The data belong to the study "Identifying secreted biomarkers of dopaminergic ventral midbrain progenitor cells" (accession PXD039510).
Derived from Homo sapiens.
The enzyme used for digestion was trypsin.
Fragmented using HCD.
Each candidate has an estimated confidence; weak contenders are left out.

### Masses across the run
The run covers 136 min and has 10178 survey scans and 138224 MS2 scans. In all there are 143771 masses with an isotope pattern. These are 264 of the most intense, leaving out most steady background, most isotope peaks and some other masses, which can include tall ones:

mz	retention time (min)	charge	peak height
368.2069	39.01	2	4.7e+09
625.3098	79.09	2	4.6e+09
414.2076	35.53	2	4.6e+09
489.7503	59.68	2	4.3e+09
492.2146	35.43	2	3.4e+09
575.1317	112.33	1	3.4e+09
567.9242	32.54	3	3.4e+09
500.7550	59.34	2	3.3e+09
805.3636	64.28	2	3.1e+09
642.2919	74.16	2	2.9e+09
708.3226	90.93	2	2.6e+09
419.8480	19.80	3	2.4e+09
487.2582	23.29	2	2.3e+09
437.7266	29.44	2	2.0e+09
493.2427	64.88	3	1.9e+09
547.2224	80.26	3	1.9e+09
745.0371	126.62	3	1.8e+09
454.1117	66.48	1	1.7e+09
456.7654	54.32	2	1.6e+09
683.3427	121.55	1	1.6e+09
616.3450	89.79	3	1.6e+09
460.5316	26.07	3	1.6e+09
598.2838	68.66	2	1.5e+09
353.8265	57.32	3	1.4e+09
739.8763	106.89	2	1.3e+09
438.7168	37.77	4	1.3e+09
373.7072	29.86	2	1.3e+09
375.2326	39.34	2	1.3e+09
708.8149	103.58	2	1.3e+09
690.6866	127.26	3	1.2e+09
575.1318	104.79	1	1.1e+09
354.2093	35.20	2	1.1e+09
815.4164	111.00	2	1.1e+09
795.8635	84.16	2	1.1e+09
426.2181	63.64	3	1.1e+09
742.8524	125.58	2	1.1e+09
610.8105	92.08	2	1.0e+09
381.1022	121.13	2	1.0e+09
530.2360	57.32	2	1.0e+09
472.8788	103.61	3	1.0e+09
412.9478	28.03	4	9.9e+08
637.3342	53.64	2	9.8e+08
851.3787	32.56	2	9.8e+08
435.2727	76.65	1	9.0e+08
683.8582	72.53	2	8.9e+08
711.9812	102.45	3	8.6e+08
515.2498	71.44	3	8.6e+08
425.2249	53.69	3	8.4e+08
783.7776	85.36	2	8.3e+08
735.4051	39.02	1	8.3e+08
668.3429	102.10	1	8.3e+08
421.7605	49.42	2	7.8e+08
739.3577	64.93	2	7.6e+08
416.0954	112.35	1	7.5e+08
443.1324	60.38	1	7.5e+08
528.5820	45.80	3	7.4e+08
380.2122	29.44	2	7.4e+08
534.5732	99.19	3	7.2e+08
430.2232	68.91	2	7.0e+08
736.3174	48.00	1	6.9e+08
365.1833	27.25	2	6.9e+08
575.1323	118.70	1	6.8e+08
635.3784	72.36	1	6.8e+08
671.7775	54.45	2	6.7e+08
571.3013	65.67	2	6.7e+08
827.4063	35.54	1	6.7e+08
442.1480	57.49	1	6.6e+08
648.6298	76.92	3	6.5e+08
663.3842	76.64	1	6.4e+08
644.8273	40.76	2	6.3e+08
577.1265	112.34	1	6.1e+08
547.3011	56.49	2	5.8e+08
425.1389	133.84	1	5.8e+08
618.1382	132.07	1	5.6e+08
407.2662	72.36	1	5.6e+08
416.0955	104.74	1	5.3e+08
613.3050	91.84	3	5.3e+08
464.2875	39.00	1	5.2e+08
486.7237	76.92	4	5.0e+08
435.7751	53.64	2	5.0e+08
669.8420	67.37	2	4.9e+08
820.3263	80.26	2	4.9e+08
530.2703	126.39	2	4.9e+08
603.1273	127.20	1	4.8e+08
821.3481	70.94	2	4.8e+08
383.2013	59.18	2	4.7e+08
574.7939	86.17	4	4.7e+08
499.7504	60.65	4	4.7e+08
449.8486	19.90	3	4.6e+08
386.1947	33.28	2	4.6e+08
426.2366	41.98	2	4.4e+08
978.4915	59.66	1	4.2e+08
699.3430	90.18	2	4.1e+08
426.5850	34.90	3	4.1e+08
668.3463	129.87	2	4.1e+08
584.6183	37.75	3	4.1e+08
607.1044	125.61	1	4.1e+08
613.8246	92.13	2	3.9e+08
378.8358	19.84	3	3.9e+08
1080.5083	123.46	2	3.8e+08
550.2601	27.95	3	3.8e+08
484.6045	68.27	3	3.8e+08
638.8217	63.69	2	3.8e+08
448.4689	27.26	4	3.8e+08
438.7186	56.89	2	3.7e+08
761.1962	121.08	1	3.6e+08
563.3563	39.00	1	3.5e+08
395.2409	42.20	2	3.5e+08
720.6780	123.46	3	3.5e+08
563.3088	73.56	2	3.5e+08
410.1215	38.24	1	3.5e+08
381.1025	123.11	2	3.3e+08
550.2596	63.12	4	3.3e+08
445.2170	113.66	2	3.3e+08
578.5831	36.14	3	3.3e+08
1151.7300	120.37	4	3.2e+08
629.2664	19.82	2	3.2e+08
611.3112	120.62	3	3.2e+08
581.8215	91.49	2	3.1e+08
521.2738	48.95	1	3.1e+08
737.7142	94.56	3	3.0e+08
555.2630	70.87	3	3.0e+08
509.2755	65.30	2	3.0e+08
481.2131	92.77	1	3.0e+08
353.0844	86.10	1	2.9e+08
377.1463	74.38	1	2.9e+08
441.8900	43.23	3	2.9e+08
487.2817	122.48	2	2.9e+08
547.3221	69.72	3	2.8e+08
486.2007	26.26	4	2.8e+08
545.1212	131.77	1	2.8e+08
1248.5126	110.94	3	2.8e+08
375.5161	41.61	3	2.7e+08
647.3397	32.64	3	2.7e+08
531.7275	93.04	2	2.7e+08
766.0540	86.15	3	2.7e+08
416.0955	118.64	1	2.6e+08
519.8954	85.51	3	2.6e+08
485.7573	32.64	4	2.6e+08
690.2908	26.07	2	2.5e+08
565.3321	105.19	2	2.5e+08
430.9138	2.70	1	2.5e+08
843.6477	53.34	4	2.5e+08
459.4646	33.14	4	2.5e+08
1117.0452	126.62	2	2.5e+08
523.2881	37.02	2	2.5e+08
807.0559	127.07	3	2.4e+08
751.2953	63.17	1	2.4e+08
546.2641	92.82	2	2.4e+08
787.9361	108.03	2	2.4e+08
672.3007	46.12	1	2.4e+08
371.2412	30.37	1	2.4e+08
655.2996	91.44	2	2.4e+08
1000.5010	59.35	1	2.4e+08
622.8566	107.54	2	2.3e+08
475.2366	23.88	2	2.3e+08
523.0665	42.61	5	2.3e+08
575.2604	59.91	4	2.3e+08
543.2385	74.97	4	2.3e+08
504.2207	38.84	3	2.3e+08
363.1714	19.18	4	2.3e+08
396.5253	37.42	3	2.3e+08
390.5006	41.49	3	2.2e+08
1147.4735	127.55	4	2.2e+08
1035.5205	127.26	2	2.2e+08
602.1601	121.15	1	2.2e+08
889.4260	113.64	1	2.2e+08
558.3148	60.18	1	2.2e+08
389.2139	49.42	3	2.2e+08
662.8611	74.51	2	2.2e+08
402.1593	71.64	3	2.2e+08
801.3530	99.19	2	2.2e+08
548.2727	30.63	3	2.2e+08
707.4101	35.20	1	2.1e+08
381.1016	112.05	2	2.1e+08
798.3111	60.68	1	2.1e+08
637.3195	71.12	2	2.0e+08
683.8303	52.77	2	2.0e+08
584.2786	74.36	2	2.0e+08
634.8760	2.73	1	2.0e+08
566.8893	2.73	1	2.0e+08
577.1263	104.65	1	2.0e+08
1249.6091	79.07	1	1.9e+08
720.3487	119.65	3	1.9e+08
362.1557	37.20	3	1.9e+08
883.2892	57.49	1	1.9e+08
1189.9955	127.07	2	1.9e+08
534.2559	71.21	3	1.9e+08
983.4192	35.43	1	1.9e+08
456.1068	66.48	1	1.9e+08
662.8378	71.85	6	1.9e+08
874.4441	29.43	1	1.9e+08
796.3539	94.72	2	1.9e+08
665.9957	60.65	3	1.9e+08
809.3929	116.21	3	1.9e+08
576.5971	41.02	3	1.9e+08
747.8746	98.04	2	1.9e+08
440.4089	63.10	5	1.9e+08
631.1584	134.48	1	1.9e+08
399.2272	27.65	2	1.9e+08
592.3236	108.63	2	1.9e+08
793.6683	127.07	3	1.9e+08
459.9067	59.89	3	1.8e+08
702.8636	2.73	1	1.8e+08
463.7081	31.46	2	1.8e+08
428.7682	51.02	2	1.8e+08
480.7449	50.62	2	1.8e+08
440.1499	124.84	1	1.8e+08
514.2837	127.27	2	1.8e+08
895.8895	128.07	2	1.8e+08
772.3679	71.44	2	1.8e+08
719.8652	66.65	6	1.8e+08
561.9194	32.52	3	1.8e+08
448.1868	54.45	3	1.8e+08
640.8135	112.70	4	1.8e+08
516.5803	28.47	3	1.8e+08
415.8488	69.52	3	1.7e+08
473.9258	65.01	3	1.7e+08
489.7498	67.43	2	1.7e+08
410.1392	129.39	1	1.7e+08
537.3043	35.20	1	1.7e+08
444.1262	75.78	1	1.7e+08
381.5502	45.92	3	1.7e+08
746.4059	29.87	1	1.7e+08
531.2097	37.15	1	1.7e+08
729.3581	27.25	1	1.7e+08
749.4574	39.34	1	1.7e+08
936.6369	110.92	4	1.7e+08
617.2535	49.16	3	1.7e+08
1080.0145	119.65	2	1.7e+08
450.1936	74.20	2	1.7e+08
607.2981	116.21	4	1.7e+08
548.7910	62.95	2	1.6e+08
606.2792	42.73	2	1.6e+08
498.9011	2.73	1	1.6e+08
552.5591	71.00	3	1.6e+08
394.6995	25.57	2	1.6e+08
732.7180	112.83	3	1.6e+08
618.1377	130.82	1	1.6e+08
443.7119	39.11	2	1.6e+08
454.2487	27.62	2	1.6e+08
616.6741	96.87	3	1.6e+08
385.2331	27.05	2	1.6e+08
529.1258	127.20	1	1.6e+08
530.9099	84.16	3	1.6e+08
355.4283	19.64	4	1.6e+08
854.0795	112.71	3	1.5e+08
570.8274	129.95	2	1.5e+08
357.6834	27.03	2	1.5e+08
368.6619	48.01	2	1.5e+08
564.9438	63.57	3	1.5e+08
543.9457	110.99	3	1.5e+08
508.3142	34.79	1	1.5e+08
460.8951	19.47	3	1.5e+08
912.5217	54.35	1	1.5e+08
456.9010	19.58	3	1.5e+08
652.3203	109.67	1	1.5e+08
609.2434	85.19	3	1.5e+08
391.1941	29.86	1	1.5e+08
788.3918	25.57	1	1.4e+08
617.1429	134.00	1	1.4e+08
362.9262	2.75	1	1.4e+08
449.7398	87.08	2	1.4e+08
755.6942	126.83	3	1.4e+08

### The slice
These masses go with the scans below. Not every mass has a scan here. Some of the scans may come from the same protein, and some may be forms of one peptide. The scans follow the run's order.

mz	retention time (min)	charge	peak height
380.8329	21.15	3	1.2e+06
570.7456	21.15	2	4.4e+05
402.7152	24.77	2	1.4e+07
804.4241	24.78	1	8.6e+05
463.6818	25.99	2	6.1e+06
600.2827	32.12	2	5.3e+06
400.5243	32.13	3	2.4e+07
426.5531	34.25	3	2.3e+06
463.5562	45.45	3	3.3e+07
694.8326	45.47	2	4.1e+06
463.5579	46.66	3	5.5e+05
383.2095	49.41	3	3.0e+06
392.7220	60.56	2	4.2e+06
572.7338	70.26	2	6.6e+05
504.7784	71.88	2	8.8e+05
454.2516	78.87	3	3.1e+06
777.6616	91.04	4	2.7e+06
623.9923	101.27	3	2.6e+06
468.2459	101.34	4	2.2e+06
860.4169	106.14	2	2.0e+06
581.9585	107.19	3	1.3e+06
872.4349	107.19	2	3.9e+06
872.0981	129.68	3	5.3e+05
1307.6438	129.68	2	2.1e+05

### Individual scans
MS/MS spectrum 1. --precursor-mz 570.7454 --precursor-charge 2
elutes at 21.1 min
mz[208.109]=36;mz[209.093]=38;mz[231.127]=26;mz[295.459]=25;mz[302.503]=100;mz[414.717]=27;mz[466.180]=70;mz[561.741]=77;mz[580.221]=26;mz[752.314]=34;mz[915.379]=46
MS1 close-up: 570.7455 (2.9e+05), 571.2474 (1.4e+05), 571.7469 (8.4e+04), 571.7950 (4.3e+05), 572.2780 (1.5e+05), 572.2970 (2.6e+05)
Proposed peptides: {"QPYATNPC(+119.00)K": 0.85, "another sequence or form": 0.15}
Assignments: 208.109 (b2-H2O), 209.093 (b2-NH3), 466.180 (y3), 561.741 (precursor-H2O 2+), 580.221 (y4), 752.314 (y6), 915.379 (y7)

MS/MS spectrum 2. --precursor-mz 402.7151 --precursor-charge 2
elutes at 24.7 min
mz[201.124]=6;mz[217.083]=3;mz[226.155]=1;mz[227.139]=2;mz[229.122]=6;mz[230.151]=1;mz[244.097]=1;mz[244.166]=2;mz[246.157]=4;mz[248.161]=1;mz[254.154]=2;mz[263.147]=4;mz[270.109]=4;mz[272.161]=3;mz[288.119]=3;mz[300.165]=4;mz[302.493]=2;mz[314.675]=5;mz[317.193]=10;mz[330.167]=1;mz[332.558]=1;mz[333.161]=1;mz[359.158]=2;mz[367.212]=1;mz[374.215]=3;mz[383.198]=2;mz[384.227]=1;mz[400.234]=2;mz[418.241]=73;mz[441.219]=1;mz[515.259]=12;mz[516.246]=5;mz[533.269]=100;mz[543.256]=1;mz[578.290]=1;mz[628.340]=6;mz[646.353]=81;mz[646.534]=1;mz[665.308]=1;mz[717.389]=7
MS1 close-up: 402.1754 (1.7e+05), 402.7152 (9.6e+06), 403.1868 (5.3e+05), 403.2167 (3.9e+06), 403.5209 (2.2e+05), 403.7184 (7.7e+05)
Proposed peptides: {"SALDTAAR": 0.99}
Assignments: 217.083 (internal DT), 244.166 (a3), 246.157 (y2), 254.154 (b3-H2O), 270.109 (internal DTA-H2O), 272.161 (b3), 288.119 (internal DTA), 300.165 (y3-NH3), 314.675 (y6-H2O 2+), 317.193 (y3), 330.167 (internal LDT), 359.158 (internal DTAA), 400.234 (y4-H2O), 418.241 (y4), 515.259 (y5-H2O), 516.246 (y5-NH3), 533.269 (y5), 628.340 (y6-H2O), 646.353 (y6), 717.389 (y7)

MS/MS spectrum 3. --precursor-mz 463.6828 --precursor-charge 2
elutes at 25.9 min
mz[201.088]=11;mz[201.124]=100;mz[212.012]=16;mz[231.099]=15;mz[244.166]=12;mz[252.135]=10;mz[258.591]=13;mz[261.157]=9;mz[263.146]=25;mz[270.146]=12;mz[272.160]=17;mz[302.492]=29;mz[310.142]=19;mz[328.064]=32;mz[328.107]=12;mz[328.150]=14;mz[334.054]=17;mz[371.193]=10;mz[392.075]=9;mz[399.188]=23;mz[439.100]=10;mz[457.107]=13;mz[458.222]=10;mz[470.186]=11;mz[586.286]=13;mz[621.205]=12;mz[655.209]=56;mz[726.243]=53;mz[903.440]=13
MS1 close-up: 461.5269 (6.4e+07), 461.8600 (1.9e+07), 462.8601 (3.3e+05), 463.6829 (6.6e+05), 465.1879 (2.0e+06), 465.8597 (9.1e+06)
Proposed peptides: {"TVAPTEC(+119.00)S": 0.90}
Assignments: 201.124 (b2), 231.099 (internal TE), 244.166 (a3), 252.135 (internal APT-H2O), 270.146 (internal APT), 272.160 (b3), 310.142 (internal PTE-H2O), 328.064 (y2), 328.150 (internal PTE), 399.188 (internal APTE), 439.100 (y3-H2O), 457.107 (y3), 655.209 (y5), 726.243 (y6)

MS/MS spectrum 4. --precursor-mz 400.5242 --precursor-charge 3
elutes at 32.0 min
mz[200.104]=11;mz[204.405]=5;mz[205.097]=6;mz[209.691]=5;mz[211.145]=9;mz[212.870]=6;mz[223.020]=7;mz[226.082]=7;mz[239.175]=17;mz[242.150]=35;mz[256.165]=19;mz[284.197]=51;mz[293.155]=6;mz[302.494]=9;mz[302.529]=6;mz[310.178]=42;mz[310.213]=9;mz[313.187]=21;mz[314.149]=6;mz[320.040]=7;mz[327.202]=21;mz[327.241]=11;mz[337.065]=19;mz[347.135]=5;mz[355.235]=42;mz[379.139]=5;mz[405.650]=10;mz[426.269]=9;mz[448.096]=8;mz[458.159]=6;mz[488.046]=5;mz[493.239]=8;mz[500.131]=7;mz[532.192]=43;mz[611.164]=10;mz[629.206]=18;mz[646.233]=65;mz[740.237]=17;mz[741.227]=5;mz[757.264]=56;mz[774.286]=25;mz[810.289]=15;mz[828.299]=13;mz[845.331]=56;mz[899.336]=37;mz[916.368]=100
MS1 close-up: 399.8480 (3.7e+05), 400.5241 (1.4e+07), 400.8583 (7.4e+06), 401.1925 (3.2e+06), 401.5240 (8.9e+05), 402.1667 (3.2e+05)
Proposed peptides: {"IAVAAQNC(+119.00)YK": 0.90}
Assignments: 200.104 (internal AQ), 242.150 (internal AVA), 284.197 (b3), 310.178 (y2), 313.187 (internal AVAA), 314.149 (internal AQN), 327.241 (a4), 337.065 (internal NC(+119.00)), 355.235 (b4), 379.139 (y5-NH3 2+), 426.269 (b5), 500.131 (internal NC(+119.00)Y), 532.192 (y3), 629.206 (y4-NH3), 646.233 (y4), 757.264 (y5-NH3), 774.286 (y5), 828.299 (y6-NH3), 845.331 (y6), 899.336 (y7-NH3), 916.368 (y7)

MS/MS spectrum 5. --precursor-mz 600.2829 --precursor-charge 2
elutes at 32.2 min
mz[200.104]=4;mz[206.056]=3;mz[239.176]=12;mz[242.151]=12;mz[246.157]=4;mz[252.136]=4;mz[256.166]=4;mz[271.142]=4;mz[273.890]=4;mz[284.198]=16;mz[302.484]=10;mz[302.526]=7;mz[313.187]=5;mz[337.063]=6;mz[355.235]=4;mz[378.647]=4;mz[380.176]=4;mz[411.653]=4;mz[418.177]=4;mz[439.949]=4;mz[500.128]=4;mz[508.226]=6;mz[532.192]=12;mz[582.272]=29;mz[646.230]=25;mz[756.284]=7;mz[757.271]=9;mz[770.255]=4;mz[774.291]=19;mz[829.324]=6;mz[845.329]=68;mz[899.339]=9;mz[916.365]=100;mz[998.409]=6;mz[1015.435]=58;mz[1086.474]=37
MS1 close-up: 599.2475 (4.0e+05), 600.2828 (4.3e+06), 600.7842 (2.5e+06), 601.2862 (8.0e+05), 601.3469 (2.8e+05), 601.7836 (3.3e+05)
The same neutral mass as scan 4, at another charge and at about the same time. The peaks in common include scan 4's b3, b4, y3, y4, y5, y6 and y7.
Proposed peptides: {"IAVAAQNC(+119.00)YK": 0.90}
Assignments: 200.104 (internal AQ), 242.151 (internal AVA), 271.142 (internal AAQ), 284.198 (b3), 313.187 (internal AVAA), 337.063 (internal NC(+119.00)), 355.235 (b4), 500.128 (internal NC(+119.00)Y), 508.226 (y8 2+), 532.192 (y3), 646.230 (y4), 757.271 (y5-NH3), 774.291 (y5), 845.329 (y6), 899.339 (y7-NH3), 916.365 (y7), 998.409 (y8-NH3), 1015.435 (y8), 1086.474 (y9)

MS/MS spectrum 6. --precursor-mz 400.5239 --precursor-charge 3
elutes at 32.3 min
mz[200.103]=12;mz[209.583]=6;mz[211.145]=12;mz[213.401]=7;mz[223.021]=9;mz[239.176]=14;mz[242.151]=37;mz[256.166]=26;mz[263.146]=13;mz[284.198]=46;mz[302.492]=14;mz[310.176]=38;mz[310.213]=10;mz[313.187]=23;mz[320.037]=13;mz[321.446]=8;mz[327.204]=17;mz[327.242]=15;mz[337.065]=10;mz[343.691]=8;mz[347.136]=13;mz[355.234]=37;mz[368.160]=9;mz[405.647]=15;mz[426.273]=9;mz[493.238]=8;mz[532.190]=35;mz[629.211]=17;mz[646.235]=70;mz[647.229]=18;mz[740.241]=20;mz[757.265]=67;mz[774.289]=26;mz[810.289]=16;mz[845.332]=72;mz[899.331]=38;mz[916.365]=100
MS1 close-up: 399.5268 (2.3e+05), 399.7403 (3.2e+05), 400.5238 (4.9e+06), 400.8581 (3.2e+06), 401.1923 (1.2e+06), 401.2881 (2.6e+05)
The same precursor as scan 4 and at about the same time. The peaks in common include that scan's b4, b5, y2, y3, y4, y5, y6 and y7.
Proposed peptides: {"IAVAAQNC(+119.00)YK": 0.90}
Assignments: 200.103 (internal AQ), 242.151 (internal AVA), 284.198 (b3), 310.176 (y2), 313.187 (internal AVAA), 327.242 (a4), 337.065 (internal NC(+119.00)), 355.234 (b4), 426.273 (b5), 532.190 (y3), 629.211 (y4-NH3), 646.235 (y4), 757.265 (y5-NH3), 774.289 (y5), 845.332 (y6), 899.331 (y7-NH3), 916.365 (y7)

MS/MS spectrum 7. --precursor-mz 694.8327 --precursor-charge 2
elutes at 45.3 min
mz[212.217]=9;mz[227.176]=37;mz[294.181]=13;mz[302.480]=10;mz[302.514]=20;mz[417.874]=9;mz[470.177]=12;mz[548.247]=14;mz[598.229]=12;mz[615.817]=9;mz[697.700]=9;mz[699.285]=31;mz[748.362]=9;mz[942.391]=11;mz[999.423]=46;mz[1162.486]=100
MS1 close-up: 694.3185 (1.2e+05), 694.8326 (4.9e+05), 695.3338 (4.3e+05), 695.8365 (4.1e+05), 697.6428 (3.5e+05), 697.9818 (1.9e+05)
Proposed peptides: {"IIYGGSVTGATC(+119.00)K": 0.85, "another sequence or form": 0.15}
Assignments: 227.176 (b2), 470.177 (y3), 598.229 (y5), 699.285 (y6), 942.391 (y9), 999.423 (y10), 1162.486 (y11)

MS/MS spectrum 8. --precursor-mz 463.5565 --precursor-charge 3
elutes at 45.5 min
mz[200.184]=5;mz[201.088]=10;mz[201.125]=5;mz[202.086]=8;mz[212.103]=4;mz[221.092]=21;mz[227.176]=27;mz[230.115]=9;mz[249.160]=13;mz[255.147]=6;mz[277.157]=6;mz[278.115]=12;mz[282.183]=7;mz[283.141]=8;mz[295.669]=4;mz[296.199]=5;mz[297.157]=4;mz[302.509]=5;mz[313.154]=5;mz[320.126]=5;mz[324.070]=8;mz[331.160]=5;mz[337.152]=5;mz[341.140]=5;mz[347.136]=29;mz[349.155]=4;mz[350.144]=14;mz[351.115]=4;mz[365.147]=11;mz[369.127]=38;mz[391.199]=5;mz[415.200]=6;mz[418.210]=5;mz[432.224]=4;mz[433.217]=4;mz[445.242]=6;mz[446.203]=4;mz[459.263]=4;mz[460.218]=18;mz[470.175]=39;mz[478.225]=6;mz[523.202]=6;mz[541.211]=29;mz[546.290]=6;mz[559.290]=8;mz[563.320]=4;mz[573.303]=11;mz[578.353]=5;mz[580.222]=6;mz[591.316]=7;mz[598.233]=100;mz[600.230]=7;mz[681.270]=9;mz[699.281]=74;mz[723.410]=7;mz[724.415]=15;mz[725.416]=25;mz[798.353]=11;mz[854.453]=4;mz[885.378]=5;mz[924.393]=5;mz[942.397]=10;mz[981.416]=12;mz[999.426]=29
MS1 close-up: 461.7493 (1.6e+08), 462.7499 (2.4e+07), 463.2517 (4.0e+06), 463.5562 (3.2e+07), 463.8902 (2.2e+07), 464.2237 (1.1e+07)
The same neutral mass as scan 7, in a different charge state and at about the same time. The peaks in common include that scan's b2, y3, y5, y6, y9 and y10.
Proposed peptides: {"IIYGGSVTGATC(+119.00)K": 0.90}
Assignments: 201.125 (internal VT), 212.103 (internal TGA-H2O), 221.092 (internal YG), 227.176 (b2), 230.115 (internal TGA), 249.160 (internal IY-CO), 277.157 (internal IY), 278.115 (internal YGG), 324.070 (internal TC(+119.00)), 331.160 (internal TGAT), 341.140 (y6-H2O 2+), 350.144 (y6 2+), 351.115 (y2-H2O), 365.147 (internal YGGS), 369.127 (y2), 391.199 (internal IYGG), 470.175 (y3), 523.202 (y4-H2O), 541.211 (y4), 563.320 (a6), 573.303 (b6-H2O), 580.222 (y5-H2O), 591.316 (b6), 598.233 (y5), 681.270 (y6-H2O), 699.281 (y6), 798.353 (y7), 885.378 (y8), 924.393 (y9-H2O), 942.397 (y9), 981.416 (y10-H2O), 999.426 (y10)

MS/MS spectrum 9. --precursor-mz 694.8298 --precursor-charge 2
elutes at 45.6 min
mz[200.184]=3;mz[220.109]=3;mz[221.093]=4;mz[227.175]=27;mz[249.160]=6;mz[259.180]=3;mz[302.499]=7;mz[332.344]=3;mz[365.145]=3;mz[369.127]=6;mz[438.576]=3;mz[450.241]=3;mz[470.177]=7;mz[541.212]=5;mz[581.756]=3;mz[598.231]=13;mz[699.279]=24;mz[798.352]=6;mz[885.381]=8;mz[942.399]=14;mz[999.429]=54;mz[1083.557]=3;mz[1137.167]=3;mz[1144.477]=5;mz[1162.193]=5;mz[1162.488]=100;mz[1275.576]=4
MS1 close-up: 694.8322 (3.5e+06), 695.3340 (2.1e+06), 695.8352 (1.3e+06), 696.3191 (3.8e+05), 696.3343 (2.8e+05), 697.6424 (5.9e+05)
The same neutral mass as scan 8, at another charge and at about the same time. The peaks in common include scan 8's y3, y4, y5, y6, y7, y8, y9 and y10.
Proposed peptides: {"IIYGGSVTGATC(+119.00)K": 0.90}
Assignments: 221.093 (internal YG), 227.175 (b2), 365.145 (internal YGGS), 369.127 (y2), 470.177 (y3), 541.212 (y4), 581.756 (y11 2+), 598.231 (y5), 699.279 (y6), 798.352 (y7), 885.381 (y8), 942.399 (y9), 999.429 (y10), 1144.477 (y11-H2O), 1162.488 (y11), 1275.576 (y12)

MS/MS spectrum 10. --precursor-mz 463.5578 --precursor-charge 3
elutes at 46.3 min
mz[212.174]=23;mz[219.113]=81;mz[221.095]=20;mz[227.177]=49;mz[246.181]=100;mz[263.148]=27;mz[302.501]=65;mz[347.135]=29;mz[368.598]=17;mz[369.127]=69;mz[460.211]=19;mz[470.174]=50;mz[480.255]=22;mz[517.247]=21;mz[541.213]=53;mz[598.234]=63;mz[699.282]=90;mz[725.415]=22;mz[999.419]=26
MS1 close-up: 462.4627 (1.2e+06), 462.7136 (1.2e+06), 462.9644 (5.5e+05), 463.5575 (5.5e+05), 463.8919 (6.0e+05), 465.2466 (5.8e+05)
Same neutral mass as scan 7, at another charge. Recurring here: that scan's b2, y3, y5, y6 and y10.
Proposed peptides: {"IIYGGSVTGATC(+119.00)K": 0.90}
Assignments: 227.177 (b2), 369.127 (y2), 470.174 (y3), 541.213 (y4), 598.234 (y5), 699.282 (y6), 999.419 (y10)

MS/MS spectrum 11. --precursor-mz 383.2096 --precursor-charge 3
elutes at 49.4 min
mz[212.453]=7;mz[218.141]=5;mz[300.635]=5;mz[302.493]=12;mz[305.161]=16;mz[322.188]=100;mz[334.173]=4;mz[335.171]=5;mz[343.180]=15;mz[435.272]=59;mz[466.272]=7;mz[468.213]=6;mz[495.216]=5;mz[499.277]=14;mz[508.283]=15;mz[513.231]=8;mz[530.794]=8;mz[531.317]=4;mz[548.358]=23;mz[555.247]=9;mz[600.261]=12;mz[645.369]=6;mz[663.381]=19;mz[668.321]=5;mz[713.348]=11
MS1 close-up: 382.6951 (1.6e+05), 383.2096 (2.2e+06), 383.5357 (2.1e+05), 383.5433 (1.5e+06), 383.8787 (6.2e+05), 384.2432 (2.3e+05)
Proposed peptides: {"NQEDIILFR": 0.90}
Assignments: 218.141 (y3 2+), 305.161 (y2-NH3), 322.188 (y2), 435.272 (y3), 508.283 (y8-H2O 2+), 548.358 (y4), 600.261 (b5), 713.348 (b6)

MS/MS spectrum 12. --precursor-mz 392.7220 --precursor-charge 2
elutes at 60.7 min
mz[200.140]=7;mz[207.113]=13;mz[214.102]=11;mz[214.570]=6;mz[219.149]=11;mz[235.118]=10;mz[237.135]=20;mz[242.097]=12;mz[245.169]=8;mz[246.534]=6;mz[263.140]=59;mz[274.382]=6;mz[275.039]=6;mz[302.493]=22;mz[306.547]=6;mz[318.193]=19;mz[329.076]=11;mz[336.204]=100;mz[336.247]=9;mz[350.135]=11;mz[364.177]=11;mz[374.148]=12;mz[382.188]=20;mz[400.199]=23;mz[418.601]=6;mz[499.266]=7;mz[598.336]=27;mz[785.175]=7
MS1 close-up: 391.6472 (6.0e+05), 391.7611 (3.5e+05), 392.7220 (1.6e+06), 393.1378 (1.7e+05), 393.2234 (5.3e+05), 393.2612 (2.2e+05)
Proposed peptides: {"SVVVHPF": 0.99}
Assignments: 263.140 (y2), 336.204 (internal VVH), 382.188 (y3-H2O), 400.199 (y3), 499.266 (y4), 598.336 (y5)

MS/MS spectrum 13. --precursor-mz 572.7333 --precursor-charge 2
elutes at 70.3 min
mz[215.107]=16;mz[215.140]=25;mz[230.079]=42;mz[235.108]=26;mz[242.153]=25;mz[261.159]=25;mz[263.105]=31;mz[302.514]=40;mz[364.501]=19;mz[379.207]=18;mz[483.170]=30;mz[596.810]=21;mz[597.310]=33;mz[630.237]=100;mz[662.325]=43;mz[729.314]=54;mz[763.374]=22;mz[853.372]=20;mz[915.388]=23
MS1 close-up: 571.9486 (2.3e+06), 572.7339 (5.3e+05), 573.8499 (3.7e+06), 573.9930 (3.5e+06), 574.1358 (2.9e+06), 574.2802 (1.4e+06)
Proposed peptides: {"DNWVFC(+119.00)GGK": 0.90}
Assignments: 230.079 (b2), 261.159 (y3), 483.170 (y4), 630.237 (y5), 729.314 (y6), 915.388 (y7)

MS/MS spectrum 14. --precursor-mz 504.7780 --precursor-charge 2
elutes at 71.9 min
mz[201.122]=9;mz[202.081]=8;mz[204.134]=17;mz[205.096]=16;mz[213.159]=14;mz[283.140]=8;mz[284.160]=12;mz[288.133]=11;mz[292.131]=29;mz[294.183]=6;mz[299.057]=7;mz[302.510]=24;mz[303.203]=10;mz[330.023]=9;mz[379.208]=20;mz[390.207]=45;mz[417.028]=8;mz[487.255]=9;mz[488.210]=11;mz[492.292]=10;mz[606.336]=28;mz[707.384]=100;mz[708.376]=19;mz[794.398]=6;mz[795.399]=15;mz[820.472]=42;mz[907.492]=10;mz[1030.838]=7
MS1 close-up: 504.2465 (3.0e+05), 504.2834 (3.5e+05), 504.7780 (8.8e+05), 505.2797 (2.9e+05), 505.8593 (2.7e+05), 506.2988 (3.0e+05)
Proposed peptides: {"TSITNLGFR": 0.99}
Assignments: 201.122 (internal SI), 205.096 (internal GF), 284.160 (b3-H2O), 379.208 (y3), 492.292 (y4), 606.336 (y5), 707.384 (y6), 820.472 (y7), 907.492 (y8)

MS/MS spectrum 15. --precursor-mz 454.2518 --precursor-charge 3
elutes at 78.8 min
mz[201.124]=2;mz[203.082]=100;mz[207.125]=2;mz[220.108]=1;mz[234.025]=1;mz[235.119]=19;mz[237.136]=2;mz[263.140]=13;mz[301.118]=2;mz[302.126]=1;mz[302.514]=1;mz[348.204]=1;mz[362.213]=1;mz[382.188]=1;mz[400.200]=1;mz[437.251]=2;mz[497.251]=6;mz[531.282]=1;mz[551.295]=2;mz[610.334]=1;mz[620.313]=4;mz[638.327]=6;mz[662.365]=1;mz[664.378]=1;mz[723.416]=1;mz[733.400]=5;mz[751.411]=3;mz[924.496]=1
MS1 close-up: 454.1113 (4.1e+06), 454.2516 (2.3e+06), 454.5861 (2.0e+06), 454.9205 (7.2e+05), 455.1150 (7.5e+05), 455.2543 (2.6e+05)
Proposed peptides: {"TVVHGGSLIPHPF": 0.99}
Assignments: 201.124 (b2), 263.140 (y2), 348.204 (internal IPH), 362.213 (y6 2+), 382.188 (y3-H2O), 400.200 (y3), 437.251 (b4), 497.251 (y4), 531.282 (y10 2+), 551.295 (b6), 610.334 (y5), 620.313 (b7-H2O), 638.327 (b7), 723.416 (y6), 733.400 (b8-H2O), 751.411 (b8), 924.496 (y9)

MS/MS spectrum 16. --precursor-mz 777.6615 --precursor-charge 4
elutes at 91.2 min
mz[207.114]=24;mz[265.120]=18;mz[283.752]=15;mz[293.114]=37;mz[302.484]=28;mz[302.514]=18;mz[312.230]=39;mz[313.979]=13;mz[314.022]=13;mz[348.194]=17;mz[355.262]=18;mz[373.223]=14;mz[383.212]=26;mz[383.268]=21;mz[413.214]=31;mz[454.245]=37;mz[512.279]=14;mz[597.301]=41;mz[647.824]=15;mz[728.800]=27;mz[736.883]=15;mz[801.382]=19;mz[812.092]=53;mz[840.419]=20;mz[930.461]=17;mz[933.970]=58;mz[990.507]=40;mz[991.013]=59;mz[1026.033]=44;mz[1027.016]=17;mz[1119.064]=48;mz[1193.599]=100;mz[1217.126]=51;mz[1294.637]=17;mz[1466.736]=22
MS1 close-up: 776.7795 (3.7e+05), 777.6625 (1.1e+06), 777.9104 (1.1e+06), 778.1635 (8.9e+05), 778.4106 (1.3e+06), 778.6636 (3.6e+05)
Proposed peptides: {"VVLAYEPVWAIGTGK(+57.02)TATPQQAQEVHEK": 0.35, "another sequence or form": 0.65}
Assignments: 207.114 (y3 2+), 265.120 (internal YE-CO), 293.114 (internal YE), 312.230 (b3), 348.194 (internal LAY), 383.212 (internal PVW), 383.268 (b4), 413.214 (y3), 454.245 (internal PVWA), 512.279 (y4), 597.301 (y10 2+), 647.824 (y11 2+), 840.419 (y7), 933.970 (y17 2+), 990.507 (y18 2+), 991.013 (y18 2+ M+1), 1026.033 (y19 2+), 1119.064 (y20 2+), 1193.599 (y10), 1217.126 (y22 2+), 1294.637 (y11), 1466.736 (y13)

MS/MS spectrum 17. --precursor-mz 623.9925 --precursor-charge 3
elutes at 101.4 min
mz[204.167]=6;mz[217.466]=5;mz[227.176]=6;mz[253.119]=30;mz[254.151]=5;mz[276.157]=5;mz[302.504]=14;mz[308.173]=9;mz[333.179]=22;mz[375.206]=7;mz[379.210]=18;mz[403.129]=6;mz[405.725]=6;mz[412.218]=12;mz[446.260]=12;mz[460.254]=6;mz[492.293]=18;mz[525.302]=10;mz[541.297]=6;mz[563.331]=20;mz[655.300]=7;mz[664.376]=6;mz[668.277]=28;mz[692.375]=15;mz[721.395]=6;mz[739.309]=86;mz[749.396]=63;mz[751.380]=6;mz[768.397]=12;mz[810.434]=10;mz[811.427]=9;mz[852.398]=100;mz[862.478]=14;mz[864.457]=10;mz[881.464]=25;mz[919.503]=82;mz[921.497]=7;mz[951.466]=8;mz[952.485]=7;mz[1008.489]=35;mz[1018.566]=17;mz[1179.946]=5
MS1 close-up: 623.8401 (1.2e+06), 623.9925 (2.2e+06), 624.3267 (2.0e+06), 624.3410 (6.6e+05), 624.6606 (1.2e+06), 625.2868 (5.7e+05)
Proposed peptides: {"VAHALAEGLGVIAC(+119.00)IGEK": 0.90}
Assignments: 276.157 (y2), 308.173 (b3), 333.179 (y3), 375.206 (b8 2+), 379.210 (b4), 446.260 (y4), 460.254 (b10 2+), 492.293 (b5), 563.331 (b6), 664.376 (a7), 668.277 (y5), 692.375 (b7), 739.309 (y6), 749.396 (b8), 852.398 (y7), 862.478 (b9), 919.503 (b10), 951.466 (y8), 1008.489 (y9), 1018.566 (b11)

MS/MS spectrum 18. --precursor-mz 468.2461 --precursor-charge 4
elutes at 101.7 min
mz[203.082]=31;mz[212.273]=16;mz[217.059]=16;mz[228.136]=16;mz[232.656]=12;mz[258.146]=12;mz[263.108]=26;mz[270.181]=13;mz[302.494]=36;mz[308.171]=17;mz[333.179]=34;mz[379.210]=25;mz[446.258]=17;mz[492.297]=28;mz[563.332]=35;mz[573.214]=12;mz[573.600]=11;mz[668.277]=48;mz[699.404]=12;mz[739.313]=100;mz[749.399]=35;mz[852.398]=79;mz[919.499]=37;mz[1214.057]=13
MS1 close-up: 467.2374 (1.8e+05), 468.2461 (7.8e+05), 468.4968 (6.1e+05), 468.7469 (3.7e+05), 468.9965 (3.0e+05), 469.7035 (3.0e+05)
Same neutral mass as scan 17, in a different charge state and at about the same time. Shared peaks include that scan's b6, b8, b10, y3, y4, y5, y6 and y7.
Proposed peptides: {"VAHALAEGLGVIAC(+119.00)IGEK": 0.90}
Assignments: 228.136 (internal GLG), 258.146 (y2-H2O), 270.181 (internal LGV), 308.171 (b3), 333.179 (y3), 379.210 (b4), 446.258 (y4), 492.297 (b5), 563.332 (b6), 668.277 (y5), 739.313 (y6), 749.399 (b8), 852.398 (y7), 919.499 (b10)

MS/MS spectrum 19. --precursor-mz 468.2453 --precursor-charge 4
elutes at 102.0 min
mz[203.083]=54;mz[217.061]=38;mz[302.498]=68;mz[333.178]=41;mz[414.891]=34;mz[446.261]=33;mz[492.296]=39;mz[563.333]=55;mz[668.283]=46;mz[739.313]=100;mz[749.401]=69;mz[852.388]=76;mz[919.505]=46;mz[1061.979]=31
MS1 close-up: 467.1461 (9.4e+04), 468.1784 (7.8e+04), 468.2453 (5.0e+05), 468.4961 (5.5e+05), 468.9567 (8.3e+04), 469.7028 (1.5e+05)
The same precursor as scan 18 and at about the same time. Shared peaks include scan 18's b6, b8, b10, y3, y4, y5, y6 and y7.
Proposed peptides: {"VAHALAEGLGVIAC(+119.00)IGEK": 0.90}
Assignments: 333.178 (y3), 446.261 (y4), 492.296 (b5), 563.333 (b6), 668.283 (y5), 739.313 (y6), 749.401 (b8), 852.388 (y7), 919.505 (b10)

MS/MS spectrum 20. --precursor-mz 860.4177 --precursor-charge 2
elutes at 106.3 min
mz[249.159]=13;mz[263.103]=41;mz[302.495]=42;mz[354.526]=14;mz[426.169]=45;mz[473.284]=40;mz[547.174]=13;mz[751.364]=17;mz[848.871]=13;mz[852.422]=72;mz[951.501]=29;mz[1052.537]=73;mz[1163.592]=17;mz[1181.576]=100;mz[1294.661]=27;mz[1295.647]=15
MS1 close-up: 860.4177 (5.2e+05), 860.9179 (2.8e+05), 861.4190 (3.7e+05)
Proposed peptides: {"FDYIETVTYDGIQR": 0.99}
Assignments: 263.103 (b2), 426.169 (b3), 473.284 (y4), 751.364 (y6), 852.422 (y7), 951.501 (y8), 1052.537 (y9), 1163.592 (y10-H2O), 1181.576 (y10), 1294.661 (y11)

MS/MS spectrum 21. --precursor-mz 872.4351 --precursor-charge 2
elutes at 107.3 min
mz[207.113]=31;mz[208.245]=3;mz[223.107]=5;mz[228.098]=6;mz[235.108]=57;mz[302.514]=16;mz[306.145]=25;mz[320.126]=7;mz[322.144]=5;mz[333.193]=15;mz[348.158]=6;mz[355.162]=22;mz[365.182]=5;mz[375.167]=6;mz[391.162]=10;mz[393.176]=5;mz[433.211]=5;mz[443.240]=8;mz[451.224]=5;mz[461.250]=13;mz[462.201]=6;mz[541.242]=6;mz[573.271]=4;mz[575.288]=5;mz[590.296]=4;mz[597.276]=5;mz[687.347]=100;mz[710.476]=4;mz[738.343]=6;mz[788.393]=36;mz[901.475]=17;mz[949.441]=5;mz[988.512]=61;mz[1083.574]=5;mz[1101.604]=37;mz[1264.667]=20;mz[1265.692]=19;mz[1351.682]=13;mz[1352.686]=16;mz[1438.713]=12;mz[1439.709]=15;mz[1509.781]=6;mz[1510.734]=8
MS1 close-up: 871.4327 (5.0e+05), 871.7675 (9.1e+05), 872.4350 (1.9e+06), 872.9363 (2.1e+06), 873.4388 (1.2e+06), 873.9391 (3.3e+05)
Proposed peptides: {"YAASSYLSLTPEQWK": 0.99}
Assignments: 207.113 (a2), 235.108 (b2), 306.145 (b3), 333.193 (y2), 355.162 (internal PEQ), 365.182 (a4), 375.167 (b4-H2O), 393.176 (b4), 443.240 (y3-H2O), 461.250 (y3), 462.201 (b5-H2O), 541.242 (internal PEQW), 573.271 (y4-NH3), 590.296 (y4), 687.347 (y5), 738.343 (b7-H2O), 788.393 (y6), 901.475 (y7), 988.512 (y8), 1083.574 (y9-H2O), 1101.604 (y9), 1264.667 (y10), 1351.682 (y11), 1352.686 (y11 M+1), 1438.713 (y12), 1439.709 (y12 M+1), 1509.781 (y13)

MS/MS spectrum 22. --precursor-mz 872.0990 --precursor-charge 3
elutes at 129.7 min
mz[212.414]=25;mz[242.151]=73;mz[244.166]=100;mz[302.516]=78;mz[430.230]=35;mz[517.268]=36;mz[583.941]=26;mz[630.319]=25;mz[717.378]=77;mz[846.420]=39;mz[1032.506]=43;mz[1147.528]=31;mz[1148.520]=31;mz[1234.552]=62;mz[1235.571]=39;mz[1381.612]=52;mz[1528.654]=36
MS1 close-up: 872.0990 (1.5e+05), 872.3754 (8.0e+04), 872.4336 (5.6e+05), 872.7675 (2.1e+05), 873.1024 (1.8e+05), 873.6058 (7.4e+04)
Proposed peptides: {"GIAVDPTVGYLFFSDWESLSGEPK": 0.90}
Assignments: 242.151 (b3), 244.166 (y2), 430.230 (y4), 517.268 (y5), 717.378 (y7), 846.420 (y8), 1032.506 (y9), 1147.528 (y10), 1234.552 (y11), 1381.612 (y12)

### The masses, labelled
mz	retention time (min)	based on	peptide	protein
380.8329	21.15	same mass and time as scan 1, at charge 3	QPYATNPC(+119.00)K	LRP2
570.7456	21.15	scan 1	QPYATNPC(+119.00)K	LRP2
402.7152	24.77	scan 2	SALDTAAR	FAM3C
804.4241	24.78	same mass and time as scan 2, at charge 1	SALDTAAR	FAM3C
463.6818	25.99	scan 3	TVAPTEC(+119.00)S	IGLC2 (or a close relative)
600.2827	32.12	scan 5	IAVAAQNC(+119.00)YK	TPI1
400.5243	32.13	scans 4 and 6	IAVAAQNC(+119.00)YK	TPI1
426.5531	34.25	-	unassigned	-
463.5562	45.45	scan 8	IIYGGSVTGATC(+119.00)K	TPI1
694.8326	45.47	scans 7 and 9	IIYGGSVTGATC(+119.00)K	TPI1
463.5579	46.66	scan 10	IIYGGSVTGATC(+119.00)K	TPI1
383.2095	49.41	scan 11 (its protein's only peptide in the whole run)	NQEDIILFR	UPF3B (rests on one peptide)
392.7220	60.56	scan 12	SVVVHPF	LRP2
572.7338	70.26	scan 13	DNWVFC(+119.00)GGK	FAM3C
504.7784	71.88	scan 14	TSITNLGFR	FAM3C
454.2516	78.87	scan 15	TVVHGGSLIPHPF	LRP2
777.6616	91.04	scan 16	VVLAYEPVWAIGTGK(+57.02)TATPQQAQEVHEK (only a guess)	TPI1, if the peptide is right
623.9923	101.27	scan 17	VAHALAEGLGVIAC(+119.00)IGEK	TPI1
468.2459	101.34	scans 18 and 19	VAHALAEGLGVIAC(+119.00)IGEK	TPI1
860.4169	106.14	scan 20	FDYIETVTYDGIQR	LRP2
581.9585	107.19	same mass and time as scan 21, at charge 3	YAASSYLSLTPEQWK	IGLC2 (or a close relative)
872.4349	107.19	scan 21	YAASSYLSLTPEQWK	IGLC2 (or a close relative)
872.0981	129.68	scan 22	GIAVDPTVGYLFFSDWESLSGEPK	LRP2
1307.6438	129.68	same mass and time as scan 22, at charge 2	GIAVDPTVGYLFFSDWESLSGEPK	LRP2

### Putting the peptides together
- Scans 1, 12, 15, 20 and 22: 5 peptides of Low-density lipoprotein receptor-related protein 2 (LRP2, P98164). These scans cover residues 514-537, 578-591, 593-605, 656-664 and 830-836 of its 4655 residues.
- Scans 2, 13 and 14: 3 peptides of Protein FAM3C (FAM3C, Q92520). These scans cover residues 42-49 and 171-188 of its 227 residues.
- Scans 3 and 21: 2 peptides of Immunoglobulin lambda constant 2 (IGLC2, P0DOY2). These scans cover residues 66-80 and 99-106 of its 106 residues. Each could also come from a close relative.
- Scans 4, 5, 6, 7, 8, 9, 10, 17, 18 and 19: 3 peptides of Triosephosphate isomerase (TPI1, P60174). These scans cover residues 60-69, 114-131 and 207-219 of its 249 residues. Scan 16 may belong here too.